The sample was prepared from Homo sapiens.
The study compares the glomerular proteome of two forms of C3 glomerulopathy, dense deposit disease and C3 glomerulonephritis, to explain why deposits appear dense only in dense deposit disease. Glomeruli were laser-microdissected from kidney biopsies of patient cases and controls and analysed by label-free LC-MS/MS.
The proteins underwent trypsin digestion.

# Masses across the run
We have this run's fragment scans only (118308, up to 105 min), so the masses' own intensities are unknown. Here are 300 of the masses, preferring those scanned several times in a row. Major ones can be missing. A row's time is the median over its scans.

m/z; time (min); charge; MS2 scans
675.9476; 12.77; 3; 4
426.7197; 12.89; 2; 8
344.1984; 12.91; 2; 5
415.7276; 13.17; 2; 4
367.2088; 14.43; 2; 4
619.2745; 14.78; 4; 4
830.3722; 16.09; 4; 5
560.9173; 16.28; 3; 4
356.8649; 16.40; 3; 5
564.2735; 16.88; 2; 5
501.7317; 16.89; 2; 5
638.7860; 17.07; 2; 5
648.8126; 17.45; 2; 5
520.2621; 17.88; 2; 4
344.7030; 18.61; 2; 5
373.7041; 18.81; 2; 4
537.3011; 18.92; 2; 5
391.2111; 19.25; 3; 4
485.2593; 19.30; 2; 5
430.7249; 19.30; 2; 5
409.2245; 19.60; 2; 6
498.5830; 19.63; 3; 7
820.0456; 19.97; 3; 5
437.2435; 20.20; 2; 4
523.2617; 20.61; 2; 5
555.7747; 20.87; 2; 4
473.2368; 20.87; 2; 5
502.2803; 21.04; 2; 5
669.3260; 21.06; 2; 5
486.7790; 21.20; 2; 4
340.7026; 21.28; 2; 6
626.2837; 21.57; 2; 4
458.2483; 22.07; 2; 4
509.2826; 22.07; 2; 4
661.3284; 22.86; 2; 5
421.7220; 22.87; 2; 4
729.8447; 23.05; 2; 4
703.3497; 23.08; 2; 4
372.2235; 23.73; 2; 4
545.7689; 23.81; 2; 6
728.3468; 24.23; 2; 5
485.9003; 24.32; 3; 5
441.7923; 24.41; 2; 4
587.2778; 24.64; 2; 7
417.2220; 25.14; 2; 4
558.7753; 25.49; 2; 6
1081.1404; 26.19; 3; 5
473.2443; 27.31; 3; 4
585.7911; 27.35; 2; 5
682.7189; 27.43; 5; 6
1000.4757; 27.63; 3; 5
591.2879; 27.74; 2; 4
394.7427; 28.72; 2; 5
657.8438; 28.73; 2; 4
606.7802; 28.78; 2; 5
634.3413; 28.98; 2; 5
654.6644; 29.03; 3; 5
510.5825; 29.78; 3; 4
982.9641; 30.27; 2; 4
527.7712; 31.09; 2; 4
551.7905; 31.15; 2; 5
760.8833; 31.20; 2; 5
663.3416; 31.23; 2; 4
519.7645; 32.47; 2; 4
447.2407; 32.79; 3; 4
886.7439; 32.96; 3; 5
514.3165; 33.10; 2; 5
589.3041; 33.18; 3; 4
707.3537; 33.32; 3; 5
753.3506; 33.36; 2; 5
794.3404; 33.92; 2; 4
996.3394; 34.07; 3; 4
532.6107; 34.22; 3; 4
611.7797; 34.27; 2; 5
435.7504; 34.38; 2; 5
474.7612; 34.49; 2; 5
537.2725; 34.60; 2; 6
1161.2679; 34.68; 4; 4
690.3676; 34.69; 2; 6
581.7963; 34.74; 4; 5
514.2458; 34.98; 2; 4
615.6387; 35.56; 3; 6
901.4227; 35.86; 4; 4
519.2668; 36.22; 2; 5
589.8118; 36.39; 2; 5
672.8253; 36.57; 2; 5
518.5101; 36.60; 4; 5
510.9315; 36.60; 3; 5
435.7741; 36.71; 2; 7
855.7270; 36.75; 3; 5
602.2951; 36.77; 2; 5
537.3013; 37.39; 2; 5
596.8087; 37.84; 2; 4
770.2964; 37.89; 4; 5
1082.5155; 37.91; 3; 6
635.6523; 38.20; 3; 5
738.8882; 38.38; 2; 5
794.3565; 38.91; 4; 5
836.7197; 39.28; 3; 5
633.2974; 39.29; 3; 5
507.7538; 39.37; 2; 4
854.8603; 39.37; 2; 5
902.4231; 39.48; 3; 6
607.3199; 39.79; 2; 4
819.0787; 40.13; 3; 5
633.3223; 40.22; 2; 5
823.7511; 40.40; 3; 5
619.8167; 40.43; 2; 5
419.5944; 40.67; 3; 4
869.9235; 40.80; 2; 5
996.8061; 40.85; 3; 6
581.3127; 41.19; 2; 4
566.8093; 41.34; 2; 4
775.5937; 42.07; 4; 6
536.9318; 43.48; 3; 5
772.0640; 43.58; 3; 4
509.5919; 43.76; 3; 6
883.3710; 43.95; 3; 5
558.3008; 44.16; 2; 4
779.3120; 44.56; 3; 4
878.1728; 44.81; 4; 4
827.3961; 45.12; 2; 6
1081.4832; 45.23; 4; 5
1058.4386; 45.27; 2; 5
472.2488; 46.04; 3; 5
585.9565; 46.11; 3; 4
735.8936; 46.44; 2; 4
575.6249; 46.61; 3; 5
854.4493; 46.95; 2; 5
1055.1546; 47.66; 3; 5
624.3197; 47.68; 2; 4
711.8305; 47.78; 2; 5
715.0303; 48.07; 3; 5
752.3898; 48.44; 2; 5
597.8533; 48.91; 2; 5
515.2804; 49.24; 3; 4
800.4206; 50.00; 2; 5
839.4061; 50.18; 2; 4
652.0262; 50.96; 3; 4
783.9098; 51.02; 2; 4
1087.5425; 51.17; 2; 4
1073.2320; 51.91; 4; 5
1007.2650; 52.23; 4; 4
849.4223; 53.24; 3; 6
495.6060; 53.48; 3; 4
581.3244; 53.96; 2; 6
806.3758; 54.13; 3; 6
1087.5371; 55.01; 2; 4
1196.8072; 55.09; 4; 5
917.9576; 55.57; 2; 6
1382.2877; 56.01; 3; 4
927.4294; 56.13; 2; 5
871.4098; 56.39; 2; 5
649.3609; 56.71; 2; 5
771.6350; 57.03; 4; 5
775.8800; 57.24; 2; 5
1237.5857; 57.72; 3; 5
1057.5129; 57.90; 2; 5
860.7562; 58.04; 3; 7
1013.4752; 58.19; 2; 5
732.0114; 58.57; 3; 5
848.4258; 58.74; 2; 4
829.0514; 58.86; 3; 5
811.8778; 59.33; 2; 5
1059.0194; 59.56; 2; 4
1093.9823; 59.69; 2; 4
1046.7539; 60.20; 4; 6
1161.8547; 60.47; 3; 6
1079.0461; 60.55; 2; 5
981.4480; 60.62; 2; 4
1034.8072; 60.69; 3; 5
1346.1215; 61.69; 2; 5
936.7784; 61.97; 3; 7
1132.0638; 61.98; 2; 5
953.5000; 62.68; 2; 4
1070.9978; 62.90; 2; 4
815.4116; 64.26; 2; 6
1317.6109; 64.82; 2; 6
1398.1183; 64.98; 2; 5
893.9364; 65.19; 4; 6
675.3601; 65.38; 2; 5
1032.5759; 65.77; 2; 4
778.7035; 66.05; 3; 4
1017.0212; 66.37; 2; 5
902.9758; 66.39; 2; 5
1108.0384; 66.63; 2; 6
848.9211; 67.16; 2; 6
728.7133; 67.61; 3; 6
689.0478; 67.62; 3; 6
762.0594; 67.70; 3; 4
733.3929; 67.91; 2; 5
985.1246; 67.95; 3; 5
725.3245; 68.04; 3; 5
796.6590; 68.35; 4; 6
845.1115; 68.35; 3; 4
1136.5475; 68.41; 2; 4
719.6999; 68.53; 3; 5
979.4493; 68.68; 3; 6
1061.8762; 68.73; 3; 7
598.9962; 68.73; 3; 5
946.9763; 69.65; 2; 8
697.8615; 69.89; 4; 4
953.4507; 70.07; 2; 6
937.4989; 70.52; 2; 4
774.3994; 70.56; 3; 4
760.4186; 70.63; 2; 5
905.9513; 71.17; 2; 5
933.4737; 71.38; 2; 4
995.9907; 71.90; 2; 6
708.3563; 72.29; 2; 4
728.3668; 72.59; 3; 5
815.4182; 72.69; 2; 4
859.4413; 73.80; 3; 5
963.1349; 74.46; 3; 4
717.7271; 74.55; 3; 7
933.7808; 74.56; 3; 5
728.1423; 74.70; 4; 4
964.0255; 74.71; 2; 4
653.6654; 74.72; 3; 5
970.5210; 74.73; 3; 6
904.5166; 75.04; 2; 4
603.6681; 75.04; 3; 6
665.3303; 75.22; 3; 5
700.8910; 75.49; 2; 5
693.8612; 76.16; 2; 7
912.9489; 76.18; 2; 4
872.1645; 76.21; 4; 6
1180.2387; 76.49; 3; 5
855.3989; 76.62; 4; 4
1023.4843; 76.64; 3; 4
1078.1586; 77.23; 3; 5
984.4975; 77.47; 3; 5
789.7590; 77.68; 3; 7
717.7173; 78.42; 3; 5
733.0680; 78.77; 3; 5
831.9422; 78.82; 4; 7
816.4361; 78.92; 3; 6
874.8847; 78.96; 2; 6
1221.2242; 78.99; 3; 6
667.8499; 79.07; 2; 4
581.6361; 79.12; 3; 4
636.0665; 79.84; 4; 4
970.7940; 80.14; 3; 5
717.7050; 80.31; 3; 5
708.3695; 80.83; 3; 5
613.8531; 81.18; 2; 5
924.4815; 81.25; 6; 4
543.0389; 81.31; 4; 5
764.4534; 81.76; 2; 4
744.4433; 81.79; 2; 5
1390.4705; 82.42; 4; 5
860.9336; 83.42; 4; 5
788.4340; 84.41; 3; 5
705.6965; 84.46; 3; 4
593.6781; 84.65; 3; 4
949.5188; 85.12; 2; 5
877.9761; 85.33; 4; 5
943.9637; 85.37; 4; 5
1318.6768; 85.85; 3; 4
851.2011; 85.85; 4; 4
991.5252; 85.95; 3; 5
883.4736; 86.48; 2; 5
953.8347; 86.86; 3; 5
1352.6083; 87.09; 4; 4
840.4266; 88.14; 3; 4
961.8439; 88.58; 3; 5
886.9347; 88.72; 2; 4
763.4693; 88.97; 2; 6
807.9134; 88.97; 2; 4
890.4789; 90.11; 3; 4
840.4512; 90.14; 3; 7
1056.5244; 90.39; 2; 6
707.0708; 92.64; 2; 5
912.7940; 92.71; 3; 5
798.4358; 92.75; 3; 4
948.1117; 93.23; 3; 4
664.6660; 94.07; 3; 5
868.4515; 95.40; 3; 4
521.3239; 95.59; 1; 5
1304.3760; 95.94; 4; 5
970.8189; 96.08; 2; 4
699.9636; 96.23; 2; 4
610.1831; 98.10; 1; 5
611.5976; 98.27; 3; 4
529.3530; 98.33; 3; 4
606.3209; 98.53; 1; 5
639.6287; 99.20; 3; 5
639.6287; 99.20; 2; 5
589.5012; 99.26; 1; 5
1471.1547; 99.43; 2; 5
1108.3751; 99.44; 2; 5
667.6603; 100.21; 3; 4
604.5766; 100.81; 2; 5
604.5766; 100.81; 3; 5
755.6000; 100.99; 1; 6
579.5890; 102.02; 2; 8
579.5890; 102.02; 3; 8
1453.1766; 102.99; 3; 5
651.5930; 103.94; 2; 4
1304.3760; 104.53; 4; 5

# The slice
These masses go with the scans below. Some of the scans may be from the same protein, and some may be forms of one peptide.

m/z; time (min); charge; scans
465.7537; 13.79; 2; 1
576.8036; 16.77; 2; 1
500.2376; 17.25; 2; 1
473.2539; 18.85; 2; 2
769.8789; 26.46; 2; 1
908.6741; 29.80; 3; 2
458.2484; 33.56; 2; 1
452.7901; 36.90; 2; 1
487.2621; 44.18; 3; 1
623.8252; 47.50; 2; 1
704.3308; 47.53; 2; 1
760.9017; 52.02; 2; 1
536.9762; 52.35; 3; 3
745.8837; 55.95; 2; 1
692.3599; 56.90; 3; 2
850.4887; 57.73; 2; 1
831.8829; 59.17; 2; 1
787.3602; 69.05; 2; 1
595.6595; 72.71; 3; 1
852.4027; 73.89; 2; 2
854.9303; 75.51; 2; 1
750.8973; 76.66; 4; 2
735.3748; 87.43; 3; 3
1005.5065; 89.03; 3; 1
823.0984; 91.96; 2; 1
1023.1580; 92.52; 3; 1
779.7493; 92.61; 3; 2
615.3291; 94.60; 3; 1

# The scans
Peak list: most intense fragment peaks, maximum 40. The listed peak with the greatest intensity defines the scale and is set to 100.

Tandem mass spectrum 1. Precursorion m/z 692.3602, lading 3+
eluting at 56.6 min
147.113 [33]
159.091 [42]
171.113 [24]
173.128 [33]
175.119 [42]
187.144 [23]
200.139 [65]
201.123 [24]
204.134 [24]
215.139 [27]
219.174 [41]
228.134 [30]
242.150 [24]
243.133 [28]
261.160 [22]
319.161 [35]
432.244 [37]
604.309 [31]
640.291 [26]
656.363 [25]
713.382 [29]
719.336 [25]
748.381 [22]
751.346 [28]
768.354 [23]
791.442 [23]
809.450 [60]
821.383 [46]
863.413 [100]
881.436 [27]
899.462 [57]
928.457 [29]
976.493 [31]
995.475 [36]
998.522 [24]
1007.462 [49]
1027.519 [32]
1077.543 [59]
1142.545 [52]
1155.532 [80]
Top hit: KLTDPTGWVTIDENTGSIK (prob. 90%)
From: Desmocollin-2 (DSC2, Q02487)
Marked peaks: 147.11 [y1], 159.09 [imm(W)], 656.36 [b6], 713.38 [b7], 748.38 [y7], 863.41 [y8], 899.46 [b8], 976.49 [y9], 998.52 [b9], 1077.54 [y10]

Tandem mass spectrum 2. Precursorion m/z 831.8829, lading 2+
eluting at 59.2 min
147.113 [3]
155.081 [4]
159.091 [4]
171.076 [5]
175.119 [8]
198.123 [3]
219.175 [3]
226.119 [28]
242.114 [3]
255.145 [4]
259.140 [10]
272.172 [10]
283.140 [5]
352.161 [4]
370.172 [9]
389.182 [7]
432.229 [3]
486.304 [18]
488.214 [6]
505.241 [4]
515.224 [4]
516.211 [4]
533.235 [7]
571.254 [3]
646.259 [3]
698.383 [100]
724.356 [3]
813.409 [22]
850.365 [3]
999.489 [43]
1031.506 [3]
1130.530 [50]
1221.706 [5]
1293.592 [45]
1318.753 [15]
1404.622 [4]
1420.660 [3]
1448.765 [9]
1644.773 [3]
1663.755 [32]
Top hit: SGPQYMWDPDTLPR (prob. 99%)
From: Gasdermin-A (GSDMA, Q96QA5)
Marked peaks: 155.08 [internal-GP], 159.09 [imm(W)], 175.12 [y1], 198.12 [internal-PQ-CO], 226.12 [internal-PQ], 242.11 [b3], 255.15 [y2-NH3], 272.17 [y2], 283.14 [internal-GPQ], 352.16 [b4-H2O], 370.17 [b4], 389.18 [internal-PQY], 486.30 [y4], 505.24 [a5], 515.22 [b5-H2O], 516.21 [b5-NH3], 533.24 [b5], 646.26 [b6-H2O], 698.38 [y6], 813.41 [y7], 999.49 [y8], 1130.53 [y9], 1293.59 [y10], 1404.62 [y11-NH3]

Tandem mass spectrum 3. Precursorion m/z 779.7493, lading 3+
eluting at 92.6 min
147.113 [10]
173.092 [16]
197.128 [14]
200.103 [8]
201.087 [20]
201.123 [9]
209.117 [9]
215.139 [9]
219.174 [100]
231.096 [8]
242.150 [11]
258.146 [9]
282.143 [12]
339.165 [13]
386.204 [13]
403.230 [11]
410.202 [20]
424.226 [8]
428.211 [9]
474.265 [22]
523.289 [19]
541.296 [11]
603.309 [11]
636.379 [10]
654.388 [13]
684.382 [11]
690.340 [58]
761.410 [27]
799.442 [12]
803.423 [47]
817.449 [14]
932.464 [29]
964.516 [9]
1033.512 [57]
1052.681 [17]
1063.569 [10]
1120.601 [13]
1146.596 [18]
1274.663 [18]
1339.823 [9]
Top hit: EAVGAILYFVGALTELSEAQQK (prob. 99%)
From: Gasdermin-A (GSDMA, Q96QA5)
Marked peaks: 147.11 [y1], 173.09 [a2], 197.13 [internal-LT-H2O], 200.10 [internal-AQ], 201.09 [b2], 201.12 [internal-LS], 215.14 [internal-LT], 231.10 [internal-TE], 242.15 [internal-GAI], 258.15 [y2-NH3], 282.14 [b3-H2O], 339.17 [b4-H2O], 386.20 [y3-NH3], 403.23 [y3], 410.20 [b5-H2O], 428.21 [b5], 474.27 [y4], 523.29 [b6-H2O], 541.30 [b6], 603.31 [y5], 636.38 [b7-H2O], 654.39 [b7], 690.34 [y6], 799.44 [b8-H2O], 803.42 [y7], 817.45 [b8], 932.46 [y8], 964.52 [b9], 1033.51 [y9], 1063.57 [b10], 1120.60 [b11], 1146.60 [y10], 1274.66 [y12]

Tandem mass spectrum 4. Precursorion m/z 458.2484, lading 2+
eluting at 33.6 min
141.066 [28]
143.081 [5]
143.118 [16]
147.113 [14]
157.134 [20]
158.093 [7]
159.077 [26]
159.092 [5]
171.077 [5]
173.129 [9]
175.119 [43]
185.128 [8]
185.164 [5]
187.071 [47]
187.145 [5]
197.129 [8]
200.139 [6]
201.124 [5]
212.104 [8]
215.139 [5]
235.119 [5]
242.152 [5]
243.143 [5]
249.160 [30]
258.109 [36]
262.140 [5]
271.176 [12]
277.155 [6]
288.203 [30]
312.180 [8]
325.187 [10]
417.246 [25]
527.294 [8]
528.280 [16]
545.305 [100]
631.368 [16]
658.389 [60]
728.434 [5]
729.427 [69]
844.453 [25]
Top hit: ADALQELR (prob. 99%)
From: Prelamin-A/C (LMNA, P02545)
Marked peaks: 157.13 [internal-AL-CO], 158.09 [y1-NH3], 159.08 [a2], 175.12 [y1], 185.13 [internal-AL], 187.07 [b2], 242.15 [internal-LQ], 258.11 [b3], 271.18 [y2-NH3], 288.20 [y2], 417.25 [y3], 527.29 [y4-H2O], 528.28 [y4-NH3], 545.31 [y4], 658.39 [y5], 729.43 [y6], 844.45 [y7]

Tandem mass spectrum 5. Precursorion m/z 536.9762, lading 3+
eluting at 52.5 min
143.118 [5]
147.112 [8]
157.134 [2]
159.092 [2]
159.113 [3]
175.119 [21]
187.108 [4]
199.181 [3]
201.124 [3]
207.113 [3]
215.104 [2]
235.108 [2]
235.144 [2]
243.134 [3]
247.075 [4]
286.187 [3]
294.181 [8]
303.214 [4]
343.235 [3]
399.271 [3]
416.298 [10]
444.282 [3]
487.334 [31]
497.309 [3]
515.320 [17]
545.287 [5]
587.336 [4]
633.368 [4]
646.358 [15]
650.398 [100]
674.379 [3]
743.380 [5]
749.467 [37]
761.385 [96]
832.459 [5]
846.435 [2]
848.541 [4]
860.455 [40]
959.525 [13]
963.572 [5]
Top hit: not identified

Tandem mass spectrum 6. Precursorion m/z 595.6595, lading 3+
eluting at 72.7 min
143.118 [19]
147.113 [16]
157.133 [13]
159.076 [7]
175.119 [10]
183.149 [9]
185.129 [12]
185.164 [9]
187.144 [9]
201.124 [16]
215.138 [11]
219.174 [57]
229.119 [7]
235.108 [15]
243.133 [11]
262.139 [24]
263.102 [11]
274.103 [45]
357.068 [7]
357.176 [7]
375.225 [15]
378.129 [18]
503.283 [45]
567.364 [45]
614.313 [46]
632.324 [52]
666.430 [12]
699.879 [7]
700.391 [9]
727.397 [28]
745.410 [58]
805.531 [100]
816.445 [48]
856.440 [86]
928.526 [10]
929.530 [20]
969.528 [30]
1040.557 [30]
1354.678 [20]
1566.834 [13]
Top hit: KELQDLELALEGALDK (prob. 99%)
From: Gasdermin-A (GSDMA, Q96QA5)
Marked peaks: 147.11 [y1], 157.13 [internal-LA-CO], 185.13 [internal-LA], 201.12 [internal-DL-CO], 215.14 [internal-EL-CO], 229.12 [internal-DL], 243.13 [internal-EL], 262.14 [y2], 357.18 [internal-LQD], 375.23 [y3], 503.28 [y5], 614.31 [b5], 632.32 [y6], 727.40 [b6], 745.41 [y7], 816.45 [y8], 856.44 [b7], 929.53 [y9], 969.53 [b8], 1040.56 [b9]
Probable co-eluting peptide: DFDFVPPVVR (2+, m/z 595.81): 175.12 [y1], 263.10 [b2], 378.13 [b3], 567.36 [y5], 666.43 [y6], 928.53 [y8]

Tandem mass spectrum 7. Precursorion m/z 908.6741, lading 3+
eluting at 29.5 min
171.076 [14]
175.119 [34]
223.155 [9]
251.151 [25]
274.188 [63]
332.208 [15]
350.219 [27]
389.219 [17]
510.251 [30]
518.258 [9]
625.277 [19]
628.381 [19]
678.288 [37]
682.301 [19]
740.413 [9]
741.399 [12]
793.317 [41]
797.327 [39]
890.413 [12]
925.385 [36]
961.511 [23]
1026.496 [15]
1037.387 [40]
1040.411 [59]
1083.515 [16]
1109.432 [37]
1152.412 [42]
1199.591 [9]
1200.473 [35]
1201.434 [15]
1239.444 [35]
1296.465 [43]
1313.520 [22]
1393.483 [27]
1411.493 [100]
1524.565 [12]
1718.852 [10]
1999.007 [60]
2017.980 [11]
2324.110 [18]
Top hit: HLVC[Carbamidomethyl]N[Deamidated]GDQDC[Carbamidomethyl]LDGSDEDDC[Carbamidomethyl]EDVR (prob. 99%)
From: Complement component C8 alpha chain (C8A, P07357)
Marked peaks: 175.12 [y1], 223.16 [a2], 251.15 [b2], 274.19 [y2], 332.21 [b3-H2O], 350.22 [b3], 389.22 [y3], 510.25 [b4], 518.26 [y4], 625.28 [b5], 678.29 [y5], 682.30 [b6], 793.32 [y6], 797.33 [b7], 925.39 [b8], 1037.39 [y8], 1040.41 [b9], 1152.41 [y9], 1239.44 [y10], 1296.47 [y11], 1313.52 [b11], 1393.48 [y12-H2O], 1411.49 [y12], 1524.57 [y13]

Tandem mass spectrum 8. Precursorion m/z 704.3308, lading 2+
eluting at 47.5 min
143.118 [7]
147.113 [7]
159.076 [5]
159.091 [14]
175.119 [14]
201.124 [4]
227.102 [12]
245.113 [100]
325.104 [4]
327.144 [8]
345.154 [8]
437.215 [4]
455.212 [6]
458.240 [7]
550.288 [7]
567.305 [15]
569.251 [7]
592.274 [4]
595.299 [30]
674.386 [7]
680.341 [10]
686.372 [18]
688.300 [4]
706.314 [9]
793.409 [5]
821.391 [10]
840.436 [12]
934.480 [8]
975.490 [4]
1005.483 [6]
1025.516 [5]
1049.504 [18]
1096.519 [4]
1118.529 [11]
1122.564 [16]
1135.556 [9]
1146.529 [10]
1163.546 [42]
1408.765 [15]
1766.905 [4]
Top hit: GTWIHPEIDNPE (prob. 99%)
From: Calreticulin (CALR, P27797)
Marked peaks: 159.08 [b2], 159.09 [imm(W)], 227.10 [y2-H2O], 245.11 [y2], 327.14 [b3-H2O], 345.15 [b3], 455.21 [internal-PEID], 458.24 [b4], 567.31 [a5], 569.25 [y5-H2O], 595.30 [b5], 821.39 [b7], 934.48 [b8], 1049.50 [b9], 1135.56 [a10], 1146.53 [b10-NH3], 1163.55 [b10]

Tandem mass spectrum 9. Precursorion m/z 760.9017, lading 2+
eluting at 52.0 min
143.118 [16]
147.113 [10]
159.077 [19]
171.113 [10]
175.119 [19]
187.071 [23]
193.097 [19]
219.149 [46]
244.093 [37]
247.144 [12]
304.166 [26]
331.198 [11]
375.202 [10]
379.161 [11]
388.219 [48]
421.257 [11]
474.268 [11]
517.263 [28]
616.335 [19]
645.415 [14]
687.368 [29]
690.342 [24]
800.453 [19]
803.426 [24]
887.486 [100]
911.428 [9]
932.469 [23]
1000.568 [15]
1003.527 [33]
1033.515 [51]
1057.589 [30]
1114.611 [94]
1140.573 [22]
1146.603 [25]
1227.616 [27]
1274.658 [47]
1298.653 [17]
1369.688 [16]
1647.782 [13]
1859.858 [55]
Compared with scan 3, this peptide measures about 816.44 Da lighter. Recurring here: scan 3's y1, y4, y6, y7, y8, y9, y10 and y12. Moved by the same mass: that scan's b11 to 304.17 (b3 here).
Top hit: FVGALTELSEAQQK (prob. 99%)
From: Gasdermin-A (GSDMA, Q96QA5)
Marked peaks: 147.11 [y1], 219.15 [a2], 247.14 [b2], 304.17 [b3], 375.20 [b4], 474.27 [y4], 517.26 [y9(2+)], 687.37 [y13(2+)], 690.34 [y6], 803.43 [y7], 932.47 [y8], 1033.52 [y9], 1146.60 [y10], 1274.66 [y12]

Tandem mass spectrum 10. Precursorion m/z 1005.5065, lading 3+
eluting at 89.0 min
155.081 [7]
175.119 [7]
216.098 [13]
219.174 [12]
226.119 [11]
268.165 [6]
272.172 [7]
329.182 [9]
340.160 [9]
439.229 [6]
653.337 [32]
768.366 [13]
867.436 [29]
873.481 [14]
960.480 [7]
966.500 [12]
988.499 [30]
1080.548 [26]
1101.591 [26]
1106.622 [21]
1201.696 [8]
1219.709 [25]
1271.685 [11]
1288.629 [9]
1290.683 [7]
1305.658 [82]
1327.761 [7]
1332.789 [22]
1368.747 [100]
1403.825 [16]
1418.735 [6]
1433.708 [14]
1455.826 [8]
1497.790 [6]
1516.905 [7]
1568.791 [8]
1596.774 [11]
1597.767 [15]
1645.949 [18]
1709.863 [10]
Top hit: TNLVTFFHTDLSGYLPQNVVDSFFPR (prob. 99%)
From: StAR-related lipid transfer protein 5 (STARD5, Q9NSY2)
Marked peaks: 175.12 [y1], 216.10 [b2], 226.12 [internal-PQ], 272.17 [y2], 329.18 [b3], 340.16 [internal-PQN], 439.23 [internal-PQNV], 653.34 [y5], 768.37 [y6], 867.44 [y7], 966.50 [y8], 1080.55 [y9], 1288.63 [y11-NH3], 1305.66 [y11], 1418.74 [y12], 1433.71 [b13], 1596.77 [b14], 1597.77 [b14 M+1], 1709.86 [b15]
Probable co-eluting peptide: LLLLDLSHNSLLALEPGILDTANVEALR (3+, m/z 1005.24): 873.48 [y8], 988.50 [y9], 1101.59 [y10], 1106.62 [b10], 1219.71 [b11], 1332.79 [b12], 1368.75 [y13], 1403.83 [b13], 1497.79 [y14], 1516.91 [b14], 1645.95 [b15]

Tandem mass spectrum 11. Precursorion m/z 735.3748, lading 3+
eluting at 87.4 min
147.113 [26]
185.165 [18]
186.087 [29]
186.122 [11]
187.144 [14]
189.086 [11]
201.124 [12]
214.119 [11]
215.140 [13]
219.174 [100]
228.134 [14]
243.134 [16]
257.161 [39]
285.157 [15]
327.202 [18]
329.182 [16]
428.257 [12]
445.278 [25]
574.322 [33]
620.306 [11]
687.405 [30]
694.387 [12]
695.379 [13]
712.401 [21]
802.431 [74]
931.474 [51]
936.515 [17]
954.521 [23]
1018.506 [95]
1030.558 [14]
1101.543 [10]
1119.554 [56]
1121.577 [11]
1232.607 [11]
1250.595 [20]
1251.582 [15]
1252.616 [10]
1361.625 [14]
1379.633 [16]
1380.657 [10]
Top hit: GAGVTLNVLEMTSEDLENALK (prob. 99%)
From: UDP-glucuronosyltransferase 1A7 (UGT1A7, Q9HAW7) (or a close relative)
Marked peaks: 147.11 [y1], 186.09 [b3], 186.12 [internal-NV-CO], 187.14 [internal-TL-CO], 189.09 [internal-TS], 201.12 [internal-VT], 214.12 [internal-NV], 215.14 [internal-TL], 228.13 [internal-LN], 243.13 [internal-LE], 257.16 [a4], 285.16 [b4], 327.20 [internal-LNV], 329.18 [internal-TLN], 445.28 [y4], 574.32 [y5], 687.41 [y6], 694.39 [b8-H2O], 695.38 [b8-NH3], 712.40 [b8], 802.43 [y7], 931.47 [y8], 936.52 [b10-H2O], 954.52 [b10], 1018.51 [y9], 1101.54 [y10-H2O], 1119.55 [y10], 1250.60 [y11], 1361.63 [y12-H2O], 1379.63 [y12]

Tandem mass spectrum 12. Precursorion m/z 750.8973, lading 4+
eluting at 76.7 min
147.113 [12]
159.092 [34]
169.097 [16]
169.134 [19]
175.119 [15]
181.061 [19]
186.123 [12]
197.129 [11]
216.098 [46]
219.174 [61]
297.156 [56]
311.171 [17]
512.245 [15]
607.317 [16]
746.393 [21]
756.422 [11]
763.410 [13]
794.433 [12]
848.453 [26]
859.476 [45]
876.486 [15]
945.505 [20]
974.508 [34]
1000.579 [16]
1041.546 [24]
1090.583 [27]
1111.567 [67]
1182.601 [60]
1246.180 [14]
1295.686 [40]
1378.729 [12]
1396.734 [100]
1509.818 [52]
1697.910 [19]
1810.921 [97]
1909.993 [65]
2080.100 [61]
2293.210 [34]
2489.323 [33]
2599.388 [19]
Top hit: SQPAQPVNVGLVDWITLAHDHYTIAVR (prob. 99%)
From: Hepatic triacylglycerol lipase (LIPC, P11150)
Marked peaks: 159.09 [imm(W)], 169.10 [internal-PA], 169.13 [internal-PV-CO], 175.12 [y1], 197.13 [internal-PV], 216.10 [b2], 297.16 [internal-QPA], 311.17 [internal-PVN], 512.25 [b5], 607.32 [internal-PAQPVN], 746.39 [precursor-H2O(4+)], 848.45 [y14(2+)], 859.48 [y7], 974.51 [y8], 1111.57 [y9], 1182.60 [y10], 1295.69 [y11], 1378.73 [y12-H2O], 1396.73 [y12], 1509.82 [y13], 1810.92 [y15], 1909.99 [y16], 2080.10 [y18], 2293.21 [y20], 2489.32 [y22], 2599.39 [y23-H2O]

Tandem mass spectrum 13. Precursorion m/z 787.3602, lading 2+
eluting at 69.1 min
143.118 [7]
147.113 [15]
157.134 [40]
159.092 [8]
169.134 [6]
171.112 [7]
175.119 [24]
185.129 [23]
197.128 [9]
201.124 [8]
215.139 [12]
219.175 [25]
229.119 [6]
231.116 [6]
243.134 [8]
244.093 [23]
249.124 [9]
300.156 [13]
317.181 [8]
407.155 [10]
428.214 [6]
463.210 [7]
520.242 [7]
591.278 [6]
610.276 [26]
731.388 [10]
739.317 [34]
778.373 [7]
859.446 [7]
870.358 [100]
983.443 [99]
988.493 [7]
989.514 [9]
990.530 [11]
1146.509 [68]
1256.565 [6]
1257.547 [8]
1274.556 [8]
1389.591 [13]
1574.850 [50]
Top hit: ALDQYLMEFNACR (prob. 99%)
From: Complement component C8 alpha chain (C8A, P07357)
Marked peaks: 157.13 [a2], 175.12 [y1], 185.13 [b2], 201.12 [internal-LD-CO], 229.12 [internal-LD], 244.09 [internal-DQ], 300.16 [b3], 407.16 [internal-DQY], 428.21 [b4], 463.21 [y4], 520.24 [internal-LDQY], 591.28 [b5], 610.28 [y5], 739.32 [y6], 870.36 [y7], 983.44 [y8], 1146.51 [y9], 1256.57 [y10-H2O], 1257.55 [y10-NH3], 1274.56 [y10], 1389.59 [y11]

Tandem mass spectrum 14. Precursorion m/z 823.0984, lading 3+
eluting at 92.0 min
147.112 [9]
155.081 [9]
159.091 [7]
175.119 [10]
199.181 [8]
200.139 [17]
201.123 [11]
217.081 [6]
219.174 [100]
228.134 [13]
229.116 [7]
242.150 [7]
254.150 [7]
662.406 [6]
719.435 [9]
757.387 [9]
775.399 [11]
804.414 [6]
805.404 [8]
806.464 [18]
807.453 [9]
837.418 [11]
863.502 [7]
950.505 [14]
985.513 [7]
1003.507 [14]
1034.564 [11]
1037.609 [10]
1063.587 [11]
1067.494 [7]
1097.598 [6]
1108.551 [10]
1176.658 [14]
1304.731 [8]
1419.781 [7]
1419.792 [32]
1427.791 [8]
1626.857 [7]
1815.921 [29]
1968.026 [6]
Top hit: LGSAADFLLDISETDLSSLTASIK (prob. 90%)
From: Filamin-B (FLNB, O75369)
Marked peaks: 147.11 [y1], 201.12 [y4-NH3(2+)], 719.44 [y7], 757.39 [b8-H2O], 775.40 [b8], 806.46 [y8], 985.51 [b10-H2O], 1003.51 [b10], 1034.56 [y10]

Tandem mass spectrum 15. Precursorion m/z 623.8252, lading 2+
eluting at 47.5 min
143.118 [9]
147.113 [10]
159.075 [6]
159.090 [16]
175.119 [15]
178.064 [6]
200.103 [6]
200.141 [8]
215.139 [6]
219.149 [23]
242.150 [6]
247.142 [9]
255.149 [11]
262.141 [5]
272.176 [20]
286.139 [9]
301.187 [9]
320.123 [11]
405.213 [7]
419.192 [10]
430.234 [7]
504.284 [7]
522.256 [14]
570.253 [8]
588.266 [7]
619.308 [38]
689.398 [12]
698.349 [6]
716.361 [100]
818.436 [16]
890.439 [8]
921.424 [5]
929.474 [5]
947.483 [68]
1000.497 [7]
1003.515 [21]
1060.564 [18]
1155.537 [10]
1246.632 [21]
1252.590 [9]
Top hit: WLEESVQLSR (prob. 99%)
From: Hepatic triacylglycerol lipase (LIPC, P11150)
Marked peaks: 159.09 [imm(W)], 175.12 [y1], 272.18 [a2], 689.40 [y6], 818.44 [y7], 929.47 [y8-H2O], 947.48 [y8], 1060.56 [y9]
Probable co-eluting peptide: VFDGIPPPYDK (2+, m/z 624.32): 147.11 [y1], 247.14 [b2], 262.14 [y2], 419.19 [b4], 522.26 [y4], 619.31 [y5], 716.36 [y6]

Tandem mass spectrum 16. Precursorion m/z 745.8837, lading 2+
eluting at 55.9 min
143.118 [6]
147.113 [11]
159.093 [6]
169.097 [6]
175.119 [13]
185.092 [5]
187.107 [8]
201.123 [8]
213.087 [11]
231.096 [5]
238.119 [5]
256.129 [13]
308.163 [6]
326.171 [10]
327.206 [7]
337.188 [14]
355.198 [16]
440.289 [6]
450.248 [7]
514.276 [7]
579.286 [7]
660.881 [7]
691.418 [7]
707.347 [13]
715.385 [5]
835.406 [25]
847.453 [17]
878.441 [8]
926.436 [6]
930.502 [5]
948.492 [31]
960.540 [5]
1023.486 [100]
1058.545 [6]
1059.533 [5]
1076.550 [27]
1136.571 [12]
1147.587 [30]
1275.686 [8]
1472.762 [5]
Top hit: ETLAQLQQEFQR (prob. 99%)
From: Prefoldin subunit 6 (PFDN6, O15212)
Marked peaks: 175.12 [y1], 213.09 [b2-H2O], 231.10 [b2], 326.17 [b3-H2O], 450.25 [y3], 579.29 [y4], 707.35 [y5], 835.41 [y6], 948.49 [y7], 1058.55 [y8-H2O], 1076.55 [y8], 1147.59 [y9]

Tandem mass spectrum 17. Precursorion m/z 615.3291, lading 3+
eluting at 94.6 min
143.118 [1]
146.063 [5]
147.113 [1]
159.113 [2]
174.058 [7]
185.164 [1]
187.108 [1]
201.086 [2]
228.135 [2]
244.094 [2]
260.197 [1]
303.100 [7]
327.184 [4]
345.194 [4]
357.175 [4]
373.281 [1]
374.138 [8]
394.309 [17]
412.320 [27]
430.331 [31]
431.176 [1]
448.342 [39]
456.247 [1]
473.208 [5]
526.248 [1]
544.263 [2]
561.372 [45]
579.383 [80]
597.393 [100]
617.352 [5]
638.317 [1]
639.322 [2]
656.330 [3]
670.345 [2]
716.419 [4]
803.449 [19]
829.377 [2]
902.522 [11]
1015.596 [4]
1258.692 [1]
Top hit: [Acetyl]-MEAVLNELVSVEDLLK (prob. 99%)
From: Mitochondrial fission 1 protein (FIS1, Q9Y3D6)
Marked peaks: 146.06 [a1], 147.11 [y1], 174.06 [b1], 260.20 [y2], 303.10 [b2], 373.28 [y3], 374.14 [b3], 473.21 [b4], 617.35 [y5], 716.42 [y6], 803.45 [y7], 829.38 [b7], 902.52 [y8], 1015.60 [y9], 1258.69 [y11]

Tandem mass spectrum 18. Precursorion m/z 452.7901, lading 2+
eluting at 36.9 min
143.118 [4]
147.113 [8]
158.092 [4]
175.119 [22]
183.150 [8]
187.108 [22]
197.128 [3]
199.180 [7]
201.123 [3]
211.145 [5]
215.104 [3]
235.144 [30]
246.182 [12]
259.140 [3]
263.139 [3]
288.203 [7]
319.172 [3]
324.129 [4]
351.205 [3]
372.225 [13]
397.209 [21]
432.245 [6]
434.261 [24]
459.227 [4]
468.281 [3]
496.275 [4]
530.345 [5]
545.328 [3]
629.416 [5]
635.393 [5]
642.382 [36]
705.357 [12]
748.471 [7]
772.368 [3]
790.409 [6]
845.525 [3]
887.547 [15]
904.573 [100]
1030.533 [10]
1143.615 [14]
Top hit: RLFLVTR (prob. 90%)
From: Hepatic triacylglycerol lipase (LIPC, P11150)
Marked peaks: 158.09 [y1-NH3], 175.12 [y1], 259.14 [y2-NH3], 530.35 [b4], 629.42 [b5], 635.39 [y5], 748.47 [y6], 904.57 [precursor]

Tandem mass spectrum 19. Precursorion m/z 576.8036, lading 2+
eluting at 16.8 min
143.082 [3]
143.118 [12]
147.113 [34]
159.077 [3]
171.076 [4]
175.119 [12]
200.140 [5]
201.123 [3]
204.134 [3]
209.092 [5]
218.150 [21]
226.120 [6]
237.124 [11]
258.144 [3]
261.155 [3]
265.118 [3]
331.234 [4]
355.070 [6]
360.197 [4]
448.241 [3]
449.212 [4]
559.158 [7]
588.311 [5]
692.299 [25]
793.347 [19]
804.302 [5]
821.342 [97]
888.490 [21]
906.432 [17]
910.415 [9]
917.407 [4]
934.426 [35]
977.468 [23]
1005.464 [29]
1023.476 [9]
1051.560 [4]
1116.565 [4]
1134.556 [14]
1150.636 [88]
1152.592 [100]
Top hit: TYSAK[Methyl]LDNAR (prob. 40%)
From: Prelamin-A/C (LMNA, P02545), if the peptide is right
Marked peaks: 175.12 [y1], 237.12 [a2], 265.12 [b2], 360.20 [y3], 588.31 [y5], 888.49 [y8], 1051.56 [y9]

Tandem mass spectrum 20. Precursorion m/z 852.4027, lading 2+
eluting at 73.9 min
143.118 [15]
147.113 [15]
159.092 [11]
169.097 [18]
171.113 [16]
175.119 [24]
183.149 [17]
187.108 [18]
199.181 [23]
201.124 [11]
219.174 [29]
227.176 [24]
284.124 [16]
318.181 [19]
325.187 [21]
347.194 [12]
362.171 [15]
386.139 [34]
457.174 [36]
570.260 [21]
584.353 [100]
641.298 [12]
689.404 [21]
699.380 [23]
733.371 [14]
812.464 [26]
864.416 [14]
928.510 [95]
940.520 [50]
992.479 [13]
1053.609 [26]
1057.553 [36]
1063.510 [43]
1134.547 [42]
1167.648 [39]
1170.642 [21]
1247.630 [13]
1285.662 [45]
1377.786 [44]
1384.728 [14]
Top hit: [Acetyl]-MDPALAAQMSEAVAEK (prob. 99%)
From: StAR-related lipid transfer protein 5 (STARD5, Q9NSY2)
Marked peaks: 147.11 [y1], 284.12 [internal-DPA], 347.19 [y3], 386.14 [b3], 457.17 [b4], 570.26 [b5], 641.30 [b6], 733.37 [y7], 864.42 [y8], 992.48 [y9], 1063.51 [y10], 1134.55 [y11], 1247.63 [y12]
Probable co-eluting peptide: AVFVDLEPTVIDEVR (2+, m/z 851.46): 171.11 [b2], 175.12 [y1], 318.18 [b3], 928.51 [y8], 1057.55 [y9], 1170.64 [y10], 1285.66 [y11], 1384.73 [y12]

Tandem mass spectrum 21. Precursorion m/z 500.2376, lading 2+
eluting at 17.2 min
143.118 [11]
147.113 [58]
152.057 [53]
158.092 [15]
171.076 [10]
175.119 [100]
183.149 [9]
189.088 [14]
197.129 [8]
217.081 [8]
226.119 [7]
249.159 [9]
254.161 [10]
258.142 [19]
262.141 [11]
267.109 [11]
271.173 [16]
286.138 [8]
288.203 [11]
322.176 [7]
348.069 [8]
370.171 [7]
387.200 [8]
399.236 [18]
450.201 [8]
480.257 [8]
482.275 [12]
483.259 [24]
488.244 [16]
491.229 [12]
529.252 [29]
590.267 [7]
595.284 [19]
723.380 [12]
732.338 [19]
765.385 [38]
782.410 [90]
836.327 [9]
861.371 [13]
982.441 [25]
Top hit: QGLNHGMDK (prob. 55%)
From: Suprabasin (SBSN, Q6UWP8), if the peptide is right
Marked peaks: 147.11 [y1], 158.09 [a2], 262.14 [y2], 271.17 [a3], 450.20 [y4], 491.23 [precursor-H2O(2+)], 590.27 [b6-NH3], 836.33 [b8-NH3]

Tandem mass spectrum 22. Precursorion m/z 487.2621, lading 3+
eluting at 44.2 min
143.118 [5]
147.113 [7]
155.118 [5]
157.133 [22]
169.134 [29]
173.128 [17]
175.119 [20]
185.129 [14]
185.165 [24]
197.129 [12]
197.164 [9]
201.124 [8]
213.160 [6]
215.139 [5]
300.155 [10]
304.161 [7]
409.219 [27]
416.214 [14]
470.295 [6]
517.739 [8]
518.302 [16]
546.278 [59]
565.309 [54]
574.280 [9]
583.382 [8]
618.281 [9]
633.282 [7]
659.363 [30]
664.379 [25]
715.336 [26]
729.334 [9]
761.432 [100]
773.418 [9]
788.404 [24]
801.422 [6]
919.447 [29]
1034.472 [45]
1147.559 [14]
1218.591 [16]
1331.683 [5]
Top hit: KLALDMEIHAYR (prob. 99%)
From: Prelamin-A/C (LMNA, P02545)
Marked peaks: 175.12 [y1], 300.16 [internal-ALD], 409.22 [y3], 517.74 [y8(2+)], 546.28 [y4], 574.28 [y9(2+)], 659.36 [y5], 773.42 [a7], 788.40 [y6], 801.42 [b7], 919.45 [y7], 1034.47 [y8], 1147.56 [y9], 1218.59 [y10], 1331.68 [y11]

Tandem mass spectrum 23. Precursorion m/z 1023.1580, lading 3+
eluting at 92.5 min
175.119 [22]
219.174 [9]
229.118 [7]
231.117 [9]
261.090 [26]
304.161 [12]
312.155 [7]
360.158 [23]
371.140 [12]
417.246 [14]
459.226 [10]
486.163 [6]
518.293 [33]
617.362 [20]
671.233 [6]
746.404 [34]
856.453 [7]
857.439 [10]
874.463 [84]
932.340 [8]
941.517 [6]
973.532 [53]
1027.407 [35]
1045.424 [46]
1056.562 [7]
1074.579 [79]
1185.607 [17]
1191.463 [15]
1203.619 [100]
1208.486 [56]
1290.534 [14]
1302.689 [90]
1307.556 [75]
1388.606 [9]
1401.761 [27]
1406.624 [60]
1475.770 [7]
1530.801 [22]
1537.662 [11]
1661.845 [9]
Top hit: EMQDQGENLYVVMEVVETVQEVTLER (prob. 99%)
From: Gasdermin-A (GSDMA, Q96QA5)
Marked peaks: 175.12 [y1], 229.12 [internal-EV], 231.12 [internal-VM], 261.09 [b2], 304.16 [y2], 360.16 [internal-VME], 371.14 [b3-H2O], 417.25 [y3], 459.23 [internal-VVME], 486.16 [b4-H2O], 518.29 [y4], 617.36 [y5], 746.40 [y6], 856.45 [y7-H2O], 857.44 [y7-NH3], 874.46 [y7], 932.34 [b8], 973.53 [y8], 1027.41 [b9-H2O], 1045.42 [b9], 1056.56 [y9-H2O], 1074.58 [y9], 1185.61 [y10-H2O], 1191.46 [b10-NH3], 1203.62 [y10], 1208.49 [b10], 1290.53 [b11-NH3], 1302.69 [y11], 1307.56 [b11], 1388.61 [b12-H2O], 1401.76 [y12], 1406.62 [b12], 1530.80 [y13], 1537.66 [b13], 1661.85 [y14]

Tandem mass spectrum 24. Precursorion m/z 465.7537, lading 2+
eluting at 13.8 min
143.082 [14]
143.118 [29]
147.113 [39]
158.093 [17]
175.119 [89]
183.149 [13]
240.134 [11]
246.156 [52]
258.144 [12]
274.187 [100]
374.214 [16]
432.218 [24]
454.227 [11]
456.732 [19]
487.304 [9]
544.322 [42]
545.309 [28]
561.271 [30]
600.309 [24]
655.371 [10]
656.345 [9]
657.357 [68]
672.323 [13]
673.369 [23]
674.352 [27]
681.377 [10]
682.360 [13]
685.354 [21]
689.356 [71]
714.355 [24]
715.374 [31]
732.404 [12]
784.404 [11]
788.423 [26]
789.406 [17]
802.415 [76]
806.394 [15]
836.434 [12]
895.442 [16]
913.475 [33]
Top hit: KEQLADAR (prob. 90%)
Marked peaks: 158.09 [y1-NH3], 175.12 [y1], 240.13 [b2-H2O], 246.16 [y2], 258.14 [b2], 432.22 [y4], 545.31 [y5], 656.35 [y6-NH3], 657.36 [a6], 673.37 [y6], 685.35 [b6], 784.40 [y7-H2O], 802.42 [y7]

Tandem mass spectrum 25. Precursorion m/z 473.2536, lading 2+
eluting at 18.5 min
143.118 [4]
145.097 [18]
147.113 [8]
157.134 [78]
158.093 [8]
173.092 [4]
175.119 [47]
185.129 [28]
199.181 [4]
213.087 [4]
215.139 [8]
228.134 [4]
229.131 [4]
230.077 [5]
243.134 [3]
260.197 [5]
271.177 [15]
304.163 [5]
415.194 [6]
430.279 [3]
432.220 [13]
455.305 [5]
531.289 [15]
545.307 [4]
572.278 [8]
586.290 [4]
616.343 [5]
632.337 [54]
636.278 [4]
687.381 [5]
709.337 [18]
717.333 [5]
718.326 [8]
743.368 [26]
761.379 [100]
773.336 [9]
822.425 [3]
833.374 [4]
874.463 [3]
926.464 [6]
Top hit: ALETVQER (prob. 99%)
From: Gasdermin-A (GSDMA, Q96QA5)
Marked peaks: 157.13 [a2], 158.09 [y1-NH3], 175.12 [y1], 185.13 [b2], 215.14 [internal-LE-CO], 228.13 [internal-VQ], 243.13 [internal-LE], 304.16 [y2], 415.19 [y3-NH3], 432.22 [y3], 531.29 [y4], 632.34 [y5], 743.37 [y6-H2O], 761.38 [y6], 874.46 [y7]

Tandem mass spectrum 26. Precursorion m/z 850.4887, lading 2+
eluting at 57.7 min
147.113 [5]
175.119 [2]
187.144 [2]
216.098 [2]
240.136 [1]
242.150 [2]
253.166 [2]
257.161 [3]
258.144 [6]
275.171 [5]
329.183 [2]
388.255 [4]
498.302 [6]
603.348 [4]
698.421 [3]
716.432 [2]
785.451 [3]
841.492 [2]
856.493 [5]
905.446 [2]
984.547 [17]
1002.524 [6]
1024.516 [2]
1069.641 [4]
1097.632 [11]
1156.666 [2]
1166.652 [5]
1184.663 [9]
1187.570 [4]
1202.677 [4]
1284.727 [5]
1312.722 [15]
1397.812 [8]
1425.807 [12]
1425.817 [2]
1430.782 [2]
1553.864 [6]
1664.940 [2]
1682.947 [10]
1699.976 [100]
Top hit: IRIDSLSAQLSQLQK (prob. 99%)
From: Prelamin-A/C (LMNA, P02545)
Marked peaks: 147.11 [y1], 216.10 [internal-SQ], 242.15 [internal-QL], 253.17 [b2-NH3], 257.16 [y2-H2O], 258.14 [y2-NH3], 275.17 [y2], 329.18 [internal-QLS], 388.26 [y3], 498.30 [b4], 603.35 [y5], 698.42 [b6], 716.43 [y6], 785.45 [b7], 856.49 [b8], 984.55 [b9], 1069.64 [a10], 1097.63 [b10], 1156.67 [a11], 1166.65 [b11-H2O], 1184.66 [b11], 1202.68 [y11], 1284.73 [a12], 1312.72 [b12], 1397.81 [a13], 1425.81 [b13], 1430.78 [y13], 1553.86 [b14], 1699.98 [precursor]

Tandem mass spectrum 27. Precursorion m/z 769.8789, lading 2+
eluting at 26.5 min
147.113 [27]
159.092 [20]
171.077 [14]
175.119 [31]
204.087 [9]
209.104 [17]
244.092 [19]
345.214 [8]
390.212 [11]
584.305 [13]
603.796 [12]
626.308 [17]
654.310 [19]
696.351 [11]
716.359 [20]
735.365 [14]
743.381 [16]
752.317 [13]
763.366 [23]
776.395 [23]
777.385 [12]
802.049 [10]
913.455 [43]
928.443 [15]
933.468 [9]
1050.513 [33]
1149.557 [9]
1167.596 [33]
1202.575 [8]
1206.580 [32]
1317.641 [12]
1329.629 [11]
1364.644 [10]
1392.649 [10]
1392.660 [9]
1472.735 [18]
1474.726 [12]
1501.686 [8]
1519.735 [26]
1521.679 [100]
Top hit: FGQGVHHGLSEGWK (prob. 99%)
From: Suprabasin (SBSN, Q6UWP8)
Marked peaks: 147.11 [y1], 159.09 [imm(W)], 390.21 [y3], 603.80 [b12(2+)], 626.31 [b6], 696.35 [y13(2+)], 763.37 [b7], 776.40 [y7], 913.46 [y8], 933.47 [b9], 1050.51 [y9], 1149.56 [b11], 1206.58 [b12], 1317.64 [y12-NH3], 1392.65 [b13]

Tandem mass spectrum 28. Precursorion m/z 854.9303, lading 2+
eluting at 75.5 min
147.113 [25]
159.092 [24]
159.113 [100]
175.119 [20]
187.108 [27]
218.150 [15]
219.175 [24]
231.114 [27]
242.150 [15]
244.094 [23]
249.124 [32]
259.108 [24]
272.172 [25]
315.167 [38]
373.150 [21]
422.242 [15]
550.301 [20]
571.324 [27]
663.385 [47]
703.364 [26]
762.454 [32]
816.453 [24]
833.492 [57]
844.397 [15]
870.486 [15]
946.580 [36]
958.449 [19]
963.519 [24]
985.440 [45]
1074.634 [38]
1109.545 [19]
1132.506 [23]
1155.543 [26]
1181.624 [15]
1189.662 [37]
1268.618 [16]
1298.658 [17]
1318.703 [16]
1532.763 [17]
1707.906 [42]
Top hit: EFNEDGALAVLQQFK (prob. 99%)
From: Heterogeneous nuclear ribonucleoprotein Q (SYNCRIP, O60506)
Marked peaks: 147.11 [y1], 242.15 [internal-GAL], 244.09 [internal-DGA], 249.12 [a2], 259.11 [b2-H2O], 373.15 [b3-H2O], 422.24 [y3], 550.30 [y4], 663.39 [y5], 762.45 [y6], 833.49 [y7], 946.58 [y8], 1074.63 [y10], 1189.66 [y11], 1318.70 [y12]
Probable co-eluting peptide: SVQMMTQSHSFSFTFLEDLQAK (3+, m/z 854.74): 187.11 [b2], 218.15 [y2], 315.17 [b3], 703.36 [y6], 816.45 [y7], 963.52 [y8], 1532.76 [y13]

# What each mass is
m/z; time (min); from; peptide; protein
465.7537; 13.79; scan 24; KEQLADAR; -
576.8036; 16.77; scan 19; TYSAK[Methyl]LDNAR (only a guess); LMNA, if the peptide is right
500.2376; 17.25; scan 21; QGLNHGMDK (uncertain); SBSN, if the peptide is right
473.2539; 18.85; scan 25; ALETVQER; GSDMA
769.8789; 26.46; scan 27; FGQGVHHGLSEGWK; SBSN
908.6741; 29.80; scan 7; HLVC[Carbamidomethyl]N[Deamidated]GDQDC[Carbamidomethyl]LDGSDEDDC[Carbamidomethyl]EDVR; C8A
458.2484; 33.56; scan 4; ADALQELR; LMNA
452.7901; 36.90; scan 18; RLFLVTR; LIPC
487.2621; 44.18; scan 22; KLALDMEIHAYR; LMNA
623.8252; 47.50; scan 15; WLEESVQLSR; LIPC
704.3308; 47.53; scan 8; GTWIHPEIDNPE; CALR
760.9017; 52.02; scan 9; FVGALTELSEAQQK; GSDMA
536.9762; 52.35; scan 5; unlabelled; -
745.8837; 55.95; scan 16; ETLAQLQQEFQR; PFDN6
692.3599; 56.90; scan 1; KLTDPTGWVTIDENTGSIK; DSC2
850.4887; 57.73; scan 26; IRIDSLSAQLSQLQK; LMNA
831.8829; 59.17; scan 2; SGPQYMWDPDTLPR; GSDMA
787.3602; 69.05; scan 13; ALDQYLMEFNACR; C8A
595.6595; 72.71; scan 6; KELQDLELALEGALDK; GSDMA
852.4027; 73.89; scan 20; [Acetyl]-MDPALAAQMSEAVAEK; STARD5
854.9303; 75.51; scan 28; EFNEDGALAVLQQFK; SYNCRIP
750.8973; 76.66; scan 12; SQPAQPVNVGLVDWITLAHDHYTIAVR; LIPC
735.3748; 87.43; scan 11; GAGVTLNVLEMTSEDLENALK; UGT1A7 (or a close relative)
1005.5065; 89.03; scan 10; TNLVTFFHTDLSGYLPQNVVDSFFPR; STARD5
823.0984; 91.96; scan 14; LGSAADFLLDISETDLSSLTASIK; FLNB
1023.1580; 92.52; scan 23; EMQDQGENLYVVMEVVETVQEVTLER; GSDMA
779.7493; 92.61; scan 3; EAVGAILYFVGALTELSEAQQK; GSDMA
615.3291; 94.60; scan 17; [Acetyl]-MEAVLNELVSVEDLLK; FIS1

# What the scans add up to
- Scans 2, 3, 6, 9, 23 and 25: 6 peptides of Gasdermin-A (GSDMA, Q96QA5). These scans cover residues 124-131, 142-167, 294-309, 327-348 and 414-427 of its 445 residues.
- Scans 4, 22 and 26: 3 peptides of Prelamin-A/C (LMNA, P02545). These scans cover residues 242-249, 297-311 and 366-377 of its 664 residues. Scan 19 may belong here too.
- Scans 7 and 13: 2 peptides of Complement component C8 alpha chain (C8A, P07357). These scans cover residues 112-134 and 486-498 of its 584 residues.
- Scans 10 and 20: 2 peptides of StAR-related lipid transfer protein 5 (STARD5, Q9NSY2). These scans cover residues 1-16 and 170-195 of its 213 residues.
- Scans 12, 15 and 18: 3 peptides of Hepatic triacylglycerol lipase (LIPC, P11150). These scans cover residues 109-135, 150-159 and 338-344 of its 499 residues.